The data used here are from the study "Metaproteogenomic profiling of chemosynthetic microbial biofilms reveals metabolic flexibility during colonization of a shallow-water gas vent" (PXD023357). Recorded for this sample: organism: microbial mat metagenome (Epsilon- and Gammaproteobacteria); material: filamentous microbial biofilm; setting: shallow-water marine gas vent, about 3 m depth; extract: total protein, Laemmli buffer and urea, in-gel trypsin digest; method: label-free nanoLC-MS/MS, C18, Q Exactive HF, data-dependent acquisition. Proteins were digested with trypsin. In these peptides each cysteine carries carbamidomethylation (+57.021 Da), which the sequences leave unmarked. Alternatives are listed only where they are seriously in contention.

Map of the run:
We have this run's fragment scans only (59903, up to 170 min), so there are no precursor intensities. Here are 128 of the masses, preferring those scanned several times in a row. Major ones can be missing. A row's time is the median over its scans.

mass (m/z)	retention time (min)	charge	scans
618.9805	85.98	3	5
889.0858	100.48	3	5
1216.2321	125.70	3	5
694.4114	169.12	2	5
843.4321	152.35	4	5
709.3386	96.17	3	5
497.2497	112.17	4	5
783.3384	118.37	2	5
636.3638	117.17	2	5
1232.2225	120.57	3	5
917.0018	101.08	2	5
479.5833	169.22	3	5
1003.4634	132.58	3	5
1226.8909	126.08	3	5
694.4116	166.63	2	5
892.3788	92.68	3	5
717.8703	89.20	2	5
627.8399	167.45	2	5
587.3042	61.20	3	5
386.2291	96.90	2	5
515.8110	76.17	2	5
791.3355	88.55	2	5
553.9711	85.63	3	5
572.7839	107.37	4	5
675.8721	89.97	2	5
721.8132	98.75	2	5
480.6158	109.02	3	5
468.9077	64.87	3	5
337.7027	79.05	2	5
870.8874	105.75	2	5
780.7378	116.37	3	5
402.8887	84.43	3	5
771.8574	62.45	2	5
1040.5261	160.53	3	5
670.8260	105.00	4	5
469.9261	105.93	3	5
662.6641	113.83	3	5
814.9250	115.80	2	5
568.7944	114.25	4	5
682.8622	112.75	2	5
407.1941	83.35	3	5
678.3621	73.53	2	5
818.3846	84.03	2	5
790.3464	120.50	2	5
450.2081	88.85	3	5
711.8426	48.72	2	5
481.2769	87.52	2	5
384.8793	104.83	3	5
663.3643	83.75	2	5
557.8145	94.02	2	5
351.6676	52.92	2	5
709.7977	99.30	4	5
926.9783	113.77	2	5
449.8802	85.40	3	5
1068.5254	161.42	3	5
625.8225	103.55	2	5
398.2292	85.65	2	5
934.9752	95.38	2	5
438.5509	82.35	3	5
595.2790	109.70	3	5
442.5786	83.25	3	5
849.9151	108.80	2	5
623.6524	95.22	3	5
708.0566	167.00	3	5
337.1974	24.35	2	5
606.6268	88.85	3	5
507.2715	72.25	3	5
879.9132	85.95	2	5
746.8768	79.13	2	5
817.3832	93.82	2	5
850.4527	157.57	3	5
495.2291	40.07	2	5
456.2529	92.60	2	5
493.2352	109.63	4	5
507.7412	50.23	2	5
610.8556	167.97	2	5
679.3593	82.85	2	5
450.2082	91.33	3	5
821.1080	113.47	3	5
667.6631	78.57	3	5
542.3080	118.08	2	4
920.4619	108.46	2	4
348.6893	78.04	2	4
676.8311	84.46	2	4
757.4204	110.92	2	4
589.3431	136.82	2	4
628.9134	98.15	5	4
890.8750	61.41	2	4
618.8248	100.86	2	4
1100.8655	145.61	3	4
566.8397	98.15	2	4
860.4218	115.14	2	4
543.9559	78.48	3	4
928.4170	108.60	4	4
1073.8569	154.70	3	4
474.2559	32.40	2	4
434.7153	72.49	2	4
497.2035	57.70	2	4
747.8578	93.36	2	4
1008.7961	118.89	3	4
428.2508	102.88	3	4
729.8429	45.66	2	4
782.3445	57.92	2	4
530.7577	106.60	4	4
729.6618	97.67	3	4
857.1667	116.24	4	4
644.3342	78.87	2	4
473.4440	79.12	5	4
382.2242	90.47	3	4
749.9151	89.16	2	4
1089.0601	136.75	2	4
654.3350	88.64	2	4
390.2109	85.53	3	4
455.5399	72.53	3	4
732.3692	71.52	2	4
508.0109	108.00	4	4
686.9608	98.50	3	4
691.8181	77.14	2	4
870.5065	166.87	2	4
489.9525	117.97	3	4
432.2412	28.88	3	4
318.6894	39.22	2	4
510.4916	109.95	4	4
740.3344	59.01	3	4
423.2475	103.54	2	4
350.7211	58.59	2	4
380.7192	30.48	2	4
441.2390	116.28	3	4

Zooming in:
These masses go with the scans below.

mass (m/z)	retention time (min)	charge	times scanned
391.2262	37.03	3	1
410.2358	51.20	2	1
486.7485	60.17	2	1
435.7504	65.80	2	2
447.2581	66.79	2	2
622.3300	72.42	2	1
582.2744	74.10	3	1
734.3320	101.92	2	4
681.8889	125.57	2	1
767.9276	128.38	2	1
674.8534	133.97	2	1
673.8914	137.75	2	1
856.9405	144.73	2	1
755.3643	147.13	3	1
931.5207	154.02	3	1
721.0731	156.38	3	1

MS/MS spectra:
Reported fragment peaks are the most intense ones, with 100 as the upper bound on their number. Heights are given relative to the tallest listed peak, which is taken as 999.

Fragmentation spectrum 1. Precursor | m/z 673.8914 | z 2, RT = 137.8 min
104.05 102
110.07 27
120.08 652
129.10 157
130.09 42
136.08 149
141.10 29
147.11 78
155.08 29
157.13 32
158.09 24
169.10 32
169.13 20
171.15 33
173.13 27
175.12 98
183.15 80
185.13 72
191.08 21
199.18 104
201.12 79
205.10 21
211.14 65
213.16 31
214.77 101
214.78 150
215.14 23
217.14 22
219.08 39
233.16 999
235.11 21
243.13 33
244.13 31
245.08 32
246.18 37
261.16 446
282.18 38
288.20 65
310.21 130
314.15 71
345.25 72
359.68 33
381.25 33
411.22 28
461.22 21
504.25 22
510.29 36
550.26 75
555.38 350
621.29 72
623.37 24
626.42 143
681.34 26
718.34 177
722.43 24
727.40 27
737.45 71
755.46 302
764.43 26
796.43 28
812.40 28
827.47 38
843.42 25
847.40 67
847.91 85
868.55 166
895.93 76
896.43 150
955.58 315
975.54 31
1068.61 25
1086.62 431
Fragment assignments:
  147.11 y1+
  246.18 y2+
  345.25 y3+
  555.38 y5+
  626.42 y6+
  755.46 y7+
  868.55 y8+
  955.58 y9+
  1086.62 y10+
  261.16 b2+
  129.10 y1-H2O+
  130.09 y1-NH3+
  737.45 y7-H2O+
  1068.61 y10-H2O+
  461.22 b4-H2O+
  233.16 a2+
  141.10 internal AP-CO
  169.10 internal AP
  173.13 internal SL-CO
  183.15 internal PI-CO
  191.08 internal MS-CO
  201.12 internal SL
  211.14 internal PI
  213.16 internal IV
  215.14 internal LE-CO
  219.08 internal MS
  243.13 internal LE
  282.18 internal API
  310.21 internal PIV
  381.25 internal APIV
  411.22 internal LEAP
  104.05 M immonium
  120.08 F immonium
Possible identities:
1. FIMSLEAPIVVK (99%)
Further peaks fit a co-eluting peptide: KIEEGGIVFIDEIDKIAVPANSSSR (4+, m/z 672.61): y1+ 175.12, y5+ 550.26, y6+ 621.29, y7+ 718.34, b7+ 727.40

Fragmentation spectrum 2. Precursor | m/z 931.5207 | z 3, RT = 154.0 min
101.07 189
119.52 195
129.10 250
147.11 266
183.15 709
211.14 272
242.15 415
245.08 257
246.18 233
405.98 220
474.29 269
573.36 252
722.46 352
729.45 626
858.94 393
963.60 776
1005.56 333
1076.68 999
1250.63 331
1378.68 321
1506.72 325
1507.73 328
Fragment assignments:
  147.11 y1+
  246.18 y2+
  474.29 y4+
  573.36 y5+
  729.45 y7+
  1005.56 y9+
  1378.68 y12+
  1506.72 y14+
  858.94 y16++
  722.46 b7+
  963.60 b9+
  1076.68 b10+
  129.10 y1-H2O+
  183.15 internal PL-CO
  211.14 internal PL
  242.15 internal IQ
  245.08 internal EN[Deamidated]
  101.07 Q immonium
  1507.73 y14+ isotope
Possible identities:
1. LKGNPLVIQLPIGAEEN[Deamidated]FEGVVDLVK (85%)
2. anything else (15%)

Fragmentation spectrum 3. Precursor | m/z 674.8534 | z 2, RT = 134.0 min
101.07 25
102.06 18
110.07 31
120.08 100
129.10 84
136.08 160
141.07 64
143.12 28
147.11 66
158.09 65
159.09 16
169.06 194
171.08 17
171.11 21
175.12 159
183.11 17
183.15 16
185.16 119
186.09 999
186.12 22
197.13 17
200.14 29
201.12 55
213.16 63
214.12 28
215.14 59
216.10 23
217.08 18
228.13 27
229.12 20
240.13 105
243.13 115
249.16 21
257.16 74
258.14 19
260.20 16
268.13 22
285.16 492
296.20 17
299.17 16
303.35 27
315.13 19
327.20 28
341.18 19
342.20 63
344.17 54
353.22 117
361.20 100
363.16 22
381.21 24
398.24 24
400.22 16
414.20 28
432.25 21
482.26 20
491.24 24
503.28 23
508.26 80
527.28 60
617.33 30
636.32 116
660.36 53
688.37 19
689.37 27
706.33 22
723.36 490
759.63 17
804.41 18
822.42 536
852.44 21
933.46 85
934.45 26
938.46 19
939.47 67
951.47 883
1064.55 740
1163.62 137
Fragment assignments:
  175.12 y1+
  361.20 y2+
  508.26 y3+
  636.32 y4+
  723.36 y5+
  822.42 y6+
  951.47 y7+
  1064.55 y8+
  1163.62 y9+
  186.09 b2+
  285.16 b3+
  398.24 b4+
  527.28 b5+
  344.17 y2-NH3+
  491.24 y3-NH3+
  706.33 y5-NH3+
  804.41 y6-H2O+
  933.46 y7-H2O+
  934.45 y7-NH3+
  169.06 b2-NH3+
  268.13 b3-NH3+
  381.21 b4-NH3+
  158.09 a2+
  257.16 a3+
  185.16 internal VL-CO
  186.12 internal NV-CO
  201.12 internal EV-CO
  213.16 internal VL
  214.12 internal NV
  215.14 internal LE-CO
  216.10 internal SQ
  229.12 internal EV
  243.13 internal LE
  327.20 internal NVL
  342.20 internal VLE
  363.16 internal SQF
  101.07 Q immonium
  102.06 E immonium
  120.08 F immonium
  159.09 W immonium
Possible identities:
1. ANVLEVSQFWR (99%)

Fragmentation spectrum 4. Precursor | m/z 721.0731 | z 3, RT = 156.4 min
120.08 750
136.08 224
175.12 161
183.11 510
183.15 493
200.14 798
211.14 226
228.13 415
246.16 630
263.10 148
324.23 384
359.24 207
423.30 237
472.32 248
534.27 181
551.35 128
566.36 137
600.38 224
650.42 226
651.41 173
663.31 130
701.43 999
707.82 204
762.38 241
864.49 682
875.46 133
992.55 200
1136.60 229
Fragment assignments:
  175.12 y1+
  246.16 y2+
  359.24 y3+
  472.32 y4+
  600.38 y5+
  701.43 y6+
  864.49 y7+
  992.55 y8+
  1136.60 y10+
  228.13 b2+
  551.35 b5+
  650.42 b6+
  200.14 a2+
  183.15 internal PI-CO
  211.14 internal PI
  263.10 internal DF
  324.23 internal PIL
  423.30 internal VPIL
  651.41 internal PILVLD
  120.08 F immonium
  136.08 Y immonium
Possible identities:
1. QVPILVLDFGSQYTQLIAR (99%)

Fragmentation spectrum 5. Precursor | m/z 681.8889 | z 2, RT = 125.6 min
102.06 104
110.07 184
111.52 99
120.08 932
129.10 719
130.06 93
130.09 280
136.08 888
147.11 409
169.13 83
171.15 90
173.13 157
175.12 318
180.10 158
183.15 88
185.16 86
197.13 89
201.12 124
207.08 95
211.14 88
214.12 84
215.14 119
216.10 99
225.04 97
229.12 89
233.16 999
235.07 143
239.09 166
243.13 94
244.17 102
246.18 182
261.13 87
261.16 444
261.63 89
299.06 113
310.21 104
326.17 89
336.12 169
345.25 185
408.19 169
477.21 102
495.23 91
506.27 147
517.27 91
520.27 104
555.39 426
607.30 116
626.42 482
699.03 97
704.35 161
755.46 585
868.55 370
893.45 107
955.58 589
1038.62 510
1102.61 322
Compared with scan 1, the neutral mass is about 16.00 Da heavier. Recurring here: that scan's y1+, y2+, y3+, y5+, y6+, y7+, y8+ and y9+. Shifted by that mass: that scan's y10+ to 1102.61.
Fragment assignments:
  147.11 y1+
  246.18 y2+
  345.25 y3+
  555.39 y5+
  626.42 y6+
  755.46 y7+
  868.55 y8+
  955.58 y9+
  1102.61 y10+
  261.16 b2+
  408.19 b3+
  495.23 b4+
  129.10 y1-H2O+
  130.09 y1-NH3+
  1038.62 y10-CH4SO+
  477.21 b4-H2O+
  233.16 a2+
  173.13 internal SL-CO
  183.15 internal PI-CO
  201.12 internal SL
  207.08 internal M[Oxidation]S-CO
  211.14 internal PI
  215.14 internal LE-CO
  235.07 internal M[Oxidation]S
  243.13 internal LE
  261.13 internal IM[Oxidation]
  310.21 internal PIV
  102.06 E immonium
  120.08 F immonium
Possible identities:
1. FIM[Oxidation]SLEAPIVVK (99%)

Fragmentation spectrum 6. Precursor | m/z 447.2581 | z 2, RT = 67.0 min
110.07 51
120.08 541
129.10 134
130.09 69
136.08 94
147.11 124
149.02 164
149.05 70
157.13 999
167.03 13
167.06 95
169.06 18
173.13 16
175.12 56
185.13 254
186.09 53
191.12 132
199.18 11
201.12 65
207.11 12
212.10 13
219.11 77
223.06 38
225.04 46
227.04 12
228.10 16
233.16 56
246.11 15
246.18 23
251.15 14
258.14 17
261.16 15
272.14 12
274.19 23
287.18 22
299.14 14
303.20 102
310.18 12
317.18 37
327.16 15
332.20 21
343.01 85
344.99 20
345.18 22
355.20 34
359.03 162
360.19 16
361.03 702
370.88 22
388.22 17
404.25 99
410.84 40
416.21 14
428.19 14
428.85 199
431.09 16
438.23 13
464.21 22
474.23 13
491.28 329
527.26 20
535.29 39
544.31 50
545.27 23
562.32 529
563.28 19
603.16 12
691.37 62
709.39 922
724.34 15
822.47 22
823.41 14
Fragment assignments:
  147.11 y1+
  246.18 y2+
  303.20 y3+
  404.25 y4+
  491.28 y5+
  562.32 y6+
  709.39 y7+
  355.20 y7++
  822.47 y8+
  185.13 b2+
  332.20 b3+
  129.10 y1-H2O+
  130.09 y1-NH3+
  544.31 y6-H2O+
  691.37 y7-H2O+
  157.13 a2+
  191.12 internal FA-CO
  219.11 internal FA
  228.10 internal STG-H2O
  233.16 internal LF-CO
  246.11 internal STG
  258.14 internal TGV
  261.16 internal LF
  345.18 internal STGV
  120.08 F immonium
Possible identities:
1. ALFASTGVK (99%)

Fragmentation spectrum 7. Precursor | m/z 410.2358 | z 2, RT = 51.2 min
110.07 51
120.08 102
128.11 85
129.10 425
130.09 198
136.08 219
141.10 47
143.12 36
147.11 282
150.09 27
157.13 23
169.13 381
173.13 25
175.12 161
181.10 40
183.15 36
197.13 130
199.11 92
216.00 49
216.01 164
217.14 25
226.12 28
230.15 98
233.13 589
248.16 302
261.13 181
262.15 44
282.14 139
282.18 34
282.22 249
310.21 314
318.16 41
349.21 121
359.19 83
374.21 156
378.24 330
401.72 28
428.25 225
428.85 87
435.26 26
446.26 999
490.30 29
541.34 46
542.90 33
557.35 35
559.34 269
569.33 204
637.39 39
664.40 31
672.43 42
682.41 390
Fragment assignments:
  147.11 y1+
  248.16 y2+
  349.21 y3+
  446.26 y4+
  559.34 y5+
  672.43 y6+
  261.13 b2+
  374.21 b3+
  129.10 y1-H2O+
  130.09 y1-NH3+
  230.15 y2-H2O+
  428.25 y4-H2O+
  541.34 y5-H2O+
  197.13 b2-CH4SO+
  310.21 b3-CH4SO+
  233.13 a2+
  378.24 prec-CH4SO++
  401.72 prec-NH3++
  181.10 internal PT-H2O
  199.11 internal PT
Possible identities:
1. M[Oxidation]LIPTTK (95%)

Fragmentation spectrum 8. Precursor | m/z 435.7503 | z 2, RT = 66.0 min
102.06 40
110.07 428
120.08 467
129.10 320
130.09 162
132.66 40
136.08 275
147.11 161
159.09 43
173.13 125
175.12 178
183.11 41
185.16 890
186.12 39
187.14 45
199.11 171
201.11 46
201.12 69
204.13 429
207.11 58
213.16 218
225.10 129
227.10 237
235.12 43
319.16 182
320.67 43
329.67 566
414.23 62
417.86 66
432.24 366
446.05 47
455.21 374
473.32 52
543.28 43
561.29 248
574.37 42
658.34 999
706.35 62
Fragment assignments:
  147.11 y1+
  204.13 y2+
  319.16 y3+
  432.24 y4+
  561.29 y5+
  658.34 y6+
  329.67 y6++
  213.16 b2+
  129.10 y1-H2O+
  130.09 y1-NH3+
  186.12 y2-H2O+
  414.23 y4-H2O+
  543.28 y5-H2O+
  320.67 y6-H2O++
  185.16 a2+
  199.11 internal PE-CO
  227.10 internal PE
  455.21 internal PELD
  102.06 E immonium
Possible identities:
1. VIPELDGK (98%)

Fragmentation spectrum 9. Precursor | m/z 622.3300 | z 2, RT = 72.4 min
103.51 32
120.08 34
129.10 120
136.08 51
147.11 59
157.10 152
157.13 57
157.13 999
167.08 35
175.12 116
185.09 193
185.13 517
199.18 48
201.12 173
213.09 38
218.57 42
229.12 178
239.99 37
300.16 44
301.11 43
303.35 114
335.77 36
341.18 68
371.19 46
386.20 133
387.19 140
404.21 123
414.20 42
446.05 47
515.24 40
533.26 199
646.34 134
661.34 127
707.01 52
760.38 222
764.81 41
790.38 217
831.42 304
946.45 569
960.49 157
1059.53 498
Fragment assignments:
  147.11 y1+
  404.21 y3+
  533.26 y4+
  646.34 y5+
  760.38 y6+
  831.42 y7+
  946.45 y8+
  1059.53 y9+
  185.13 b2+
  129.10 y1-H2O+
  386.20 y3-H2O+
  387.19 y3-NH3+
  515.24 y4-H2O+
  157.13 a2+
  201.12 internal ID-CO
  229.12 internal ID
  300.16 internal IDA
  301.11 internal DAN
  371.19 internal LEQ
  414.20 internal IDAN
Possible identities:
1. AIIDANLEQEK (99%)

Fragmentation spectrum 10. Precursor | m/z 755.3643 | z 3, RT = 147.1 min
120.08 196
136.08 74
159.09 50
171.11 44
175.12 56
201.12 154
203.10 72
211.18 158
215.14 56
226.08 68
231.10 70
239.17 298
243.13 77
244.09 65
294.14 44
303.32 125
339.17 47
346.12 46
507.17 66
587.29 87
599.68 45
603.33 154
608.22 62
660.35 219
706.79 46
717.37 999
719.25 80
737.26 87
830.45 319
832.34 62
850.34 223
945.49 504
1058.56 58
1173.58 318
Fragment assignments:
  175.12 y1+
  603.33 y5+
  660.35 y6+
  717.37 y7+
  830.45 y8+
  945.49 y9+
  1058.56 y10+
  231.10 b2+
  346.12 b3+
  608.22 b5+
  737.26 b6+
  850.34 b7+
  719.25 b6-H2O+
  832.34 b7-H2O+
  203.10 a2+
  171.11 internal IG
  215.14 internal EI-CO
  226.08 internal EN-H2O
  243.13 internal EI
  244.09 internal EN
  507.17 internal EDFD
  120.08 F immonium
Possible identities:
1. TEDFDEIIENIDIGGPTMVR (99%)

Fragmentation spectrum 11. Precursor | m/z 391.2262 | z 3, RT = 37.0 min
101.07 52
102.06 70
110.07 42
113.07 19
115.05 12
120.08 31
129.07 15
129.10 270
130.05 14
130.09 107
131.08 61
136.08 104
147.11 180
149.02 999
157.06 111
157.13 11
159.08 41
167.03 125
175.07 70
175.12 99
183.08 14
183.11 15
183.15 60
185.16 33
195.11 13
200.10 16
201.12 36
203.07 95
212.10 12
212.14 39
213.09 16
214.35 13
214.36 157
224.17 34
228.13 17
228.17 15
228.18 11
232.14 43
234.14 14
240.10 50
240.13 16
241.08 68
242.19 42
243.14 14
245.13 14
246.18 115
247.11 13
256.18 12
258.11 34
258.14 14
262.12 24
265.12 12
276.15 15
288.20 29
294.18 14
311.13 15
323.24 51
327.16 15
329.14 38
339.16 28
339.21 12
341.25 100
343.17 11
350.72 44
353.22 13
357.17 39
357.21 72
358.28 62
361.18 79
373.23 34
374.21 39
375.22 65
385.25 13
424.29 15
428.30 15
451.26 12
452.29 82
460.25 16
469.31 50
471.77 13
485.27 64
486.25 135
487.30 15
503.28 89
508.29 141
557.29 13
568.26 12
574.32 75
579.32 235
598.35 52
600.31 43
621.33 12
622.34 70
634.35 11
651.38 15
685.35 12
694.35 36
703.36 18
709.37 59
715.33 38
Fragment assignments:
  147.11 y1+
  246.18 y2+
  375.22 y3+
  503.28 y4+
  574.32 y5+
  703.36 y6+
  242.19 b2+
  341.25 b3+
  469.31 b4+
  598.35 b5+
  129.10 y1-H2O+
  130.09 y1-NH3+
  228.17 y2-H2O+
  357.21 y3-H2O+
  485.27 y4-H2O+
  486.25 y4-NH3+
  243.14 y4-H2O++
  557.29 y5-NH3+
  685.35 y6-H2O+
  224.17 b2-H2O+
  323.24 b3-H2O+
  452.29 b4-NH3+
  651.38 b6-H2O+
  311.13 internal QEA-H2O
  329.14 internal QEA
  339.16 internal VQE-H2O
  357.17 internal VQE
  101.07 Q immonium
  102.06 E immonium
Possible identities:
1. KLVQEAQEVK (99%)

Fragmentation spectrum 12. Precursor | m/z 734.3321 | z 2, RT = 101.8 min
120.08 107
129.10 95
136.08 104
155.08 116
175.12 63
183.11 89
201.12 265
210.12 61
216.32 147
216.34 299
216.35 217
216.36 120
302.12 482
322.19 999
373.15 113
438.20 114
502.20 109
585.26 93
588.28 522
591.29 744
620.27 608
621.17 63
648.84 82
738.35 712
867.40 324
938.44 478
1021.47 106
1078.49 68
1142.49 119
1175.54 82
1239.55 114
Fragment assignments:
  175.12 y1+
  322.19 y2+
  591.29 y5+
  738.35 y6+
  867.40 y7+
  938.44 y8+
  1142.49 y10+
  1239.55 y11+
  620.27 y11++
  1021.47 y9-CH4SO+
  1078.49 y10-CH4SO+
  1175.54 y11-CH4SO+
  588.28 y11-CH4SO++
  201.12 a2+
  155.08 internal PG
  302.12 internal PGM[Oxidation]
  373.15 internal PGM[Oxidation]A
  502.20 internal PGM[Oxidation]AE
  120.08 F immonium
Possible identities:
1. EVPGM[Oxidation]AEFPGDFR (99%)

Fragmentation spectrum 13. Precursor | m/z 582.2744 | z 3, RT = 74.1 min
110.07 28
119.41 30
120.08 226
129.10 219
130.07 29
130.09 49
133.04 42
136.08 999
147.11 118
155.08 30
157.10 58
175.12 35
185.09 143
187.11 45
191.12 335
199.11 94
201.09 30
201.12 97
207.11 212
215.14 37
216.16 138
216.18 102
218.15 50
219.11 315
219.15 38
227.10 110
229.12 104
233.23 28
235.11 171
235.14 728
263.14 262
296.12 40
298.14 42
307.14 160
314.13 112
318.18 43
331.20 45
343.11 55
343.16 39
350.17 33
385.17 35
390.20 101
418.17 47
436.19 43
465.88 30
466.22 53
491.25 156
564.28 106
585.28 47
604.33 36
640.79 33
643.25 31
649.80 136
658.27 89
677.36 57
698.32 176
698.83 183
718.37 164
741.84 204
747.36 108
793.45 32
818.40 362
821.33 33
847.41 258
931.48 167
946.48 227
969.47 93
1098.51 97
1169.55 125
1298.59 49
Fragment assignments:
  147.11 y1+
  307.14 y2+
  436.19 y3+
  564.28 y4+
  677.36 y5+
  969.47 y7+
  1098.51 y8+
  1169.55 y9+
  585.28 y9++
  1298.59 y10+
  649.80 y10++
  698.32 y11++
  465.88 y11+++
  741.84 y12++
  263.14 b2+
  350.17 b3+
  129.10 y1-H2O+
  130.09 y1-NH3+
  418.17 y3-H2O+
  640.79 y10-H2O++
  235.14 a2+
  157.10 internal SP-CO
  185.09 internal SP
  187.11 internal VS
  199.11 internal PE-CO
  201.09 internal EA
  227.10 internal PE
  296.12 internal SPE-H2O
  298.14 internal PEA
  314.13 internal SPE
  385.17 internal SPEA
  133.04 C(cam) immonium
  136.08 Y immonium
  698.83 y11++ isotope
Possible identities:
1. YVSPEAEEYLKECK (99%)
Further peaks fit a co-eluting peptide: AFVENLTGDAK (2+, m/z 582.80): y2+ 218.15, b2+ 219.11, b3+ 318.18, y4+ 390.20, y5+ 491.25, y6+ 604.33, y7+ 718.37, y8+ 847.41, y9+ 946.48

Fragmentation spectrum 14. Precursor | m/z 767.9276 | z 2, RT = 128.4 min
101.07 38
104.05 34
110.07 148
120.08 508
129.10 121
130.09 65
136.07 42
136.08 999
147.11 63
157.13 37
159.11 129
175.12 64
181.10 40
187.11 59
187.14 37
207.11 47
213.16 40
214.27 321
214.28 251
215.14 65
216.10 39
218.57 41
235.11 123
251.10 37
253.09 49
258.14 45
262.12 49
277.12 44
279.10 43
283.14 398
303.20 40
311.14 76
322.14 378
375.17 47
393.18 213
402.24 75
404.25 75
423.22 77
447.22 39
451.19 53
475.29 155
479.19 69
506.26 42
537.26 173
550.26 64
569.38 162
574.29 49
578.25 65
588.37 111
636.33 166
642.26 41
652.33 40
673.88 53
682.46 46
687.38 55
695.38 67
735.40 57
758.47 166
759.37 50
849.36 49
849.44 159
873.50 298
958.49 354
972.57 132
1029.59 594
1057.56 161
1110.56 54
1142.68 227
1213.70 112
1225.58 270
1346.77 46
Fragment assignments: none
Possible identities: unknown

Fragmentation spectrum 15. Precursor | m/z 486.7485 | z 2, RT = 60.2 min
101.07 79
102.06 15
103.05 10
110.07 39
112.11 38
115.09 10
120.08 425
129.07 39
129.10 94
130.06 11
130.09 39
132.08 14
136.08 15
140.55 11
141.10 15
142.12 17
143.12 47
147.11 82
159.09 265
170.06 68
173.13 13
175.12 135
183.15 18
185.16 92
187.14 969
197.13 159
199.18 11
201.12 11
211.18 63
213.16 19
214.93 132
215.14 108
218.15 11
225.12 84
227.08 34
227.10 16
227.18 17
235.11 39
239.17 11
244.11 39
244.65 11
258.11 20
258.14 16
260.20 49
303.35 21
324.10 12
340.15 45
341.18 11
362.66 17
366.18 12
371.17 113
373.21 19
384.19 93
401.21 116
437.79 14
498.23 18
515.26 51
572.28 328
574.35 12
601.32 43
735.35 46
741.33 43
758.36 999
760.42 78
Fragment assignments:
  175.12 y1+
  515.26 y4+
  572.28 y5+
  758.36 y6+
  215.14 b2+
  401.21 b3+
  498.23 y4-NH3+
  741.33 y6-NH3+
  371.17 y6-NH3++
  197.13 b2-H2O+
  187.14 a2+
  244.11 internal WG
  102.06 E immonium
  159.09 W immonium
Possible identities:
1. LTWGENPR (45%)
2. anything else (55%)

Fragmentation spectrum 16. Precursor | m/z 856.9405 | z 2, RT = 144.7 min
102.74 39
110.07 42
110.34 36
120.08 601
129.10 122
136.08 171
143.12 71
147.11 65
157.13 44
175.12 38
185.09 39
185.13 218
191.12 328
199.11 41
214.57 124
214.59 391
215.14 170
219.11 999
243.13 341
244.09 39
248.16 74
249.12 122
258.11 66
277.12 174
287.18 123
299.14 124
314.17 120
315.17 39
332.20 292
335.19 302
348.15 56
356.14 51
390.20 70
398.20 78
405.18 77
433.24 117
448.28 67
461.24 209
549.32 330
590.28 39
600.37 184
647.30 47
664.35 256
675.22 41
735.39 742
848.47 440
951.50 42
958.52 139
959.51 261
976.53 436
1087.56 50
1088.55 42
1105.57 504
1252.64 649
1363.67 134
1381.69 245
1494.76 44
Fragment assignments:
  147.11 y1+
  248.16 y2+
  335.19 y3+
  448.28 y4+
  549.32 y5+
  664.35 y6+
  735.39 y7+
  848.47 y8+
  976.53 y9+
  1105.57 y10+
  1252.64 y11+
  1381.69 y12+
  1494.76 y13+
  219.11 b2+
  332.20 b3+
  461.24 b4+
  129.10 y1-H2O+
  958.52 y9-H2O+
  959.51 y9-NH3+
  1087.56 y10-H2O+
  1088.55 y10-NH3+
  1363.67 y12-H2O+
  191.12 a2+
  433.24 a4+
  157.13 internal AL-CO
  185.13 internal AL
  215.14 internal TL
  243.13 internal LE
  249.12 internal EF-CO
  258.11 internal EQ
  277.12 internal EF
  314.17 internal ALE
  390.20 internal LEF
  405.18 internal FEQ
  120.08 F immonium
Possible identities:
1. FALEFEQIADTLSTK (99%)

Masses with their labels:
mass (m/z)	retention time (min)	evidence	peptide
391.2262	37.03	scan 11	KLVQEAQEVK
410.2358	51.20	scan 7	M[Oxidation]LIPTTK
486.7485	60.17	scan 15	LTWGENPR (only a guess)
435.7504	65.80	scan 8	VIPELDGK
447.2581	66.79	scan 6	ALFASTGVK
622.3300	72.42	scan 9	AIIDANLEQEK
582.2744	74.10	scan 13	YVSPEAEEYLKECK
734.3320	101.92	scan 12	EVPGM[Oxidation]AEFPGDFR
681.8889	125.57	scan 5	FIM[Oxidation]SLEAPIVVK
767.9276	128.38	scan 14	unassigned
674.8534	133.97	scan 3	ANVLEVSQFWR
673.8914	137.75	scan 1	FIMSLEAPIVVK
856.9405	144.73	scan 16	FALEFEQIADTLSTK
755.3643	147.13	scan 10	TEDFDEIIENIDIGGPTMVR
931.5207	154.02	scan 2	LKGNPLVIQLPIGAEEN[Deamidated]FEGVVDLVK
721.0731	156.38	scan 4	QVPILVLDFGSQYTQLIAR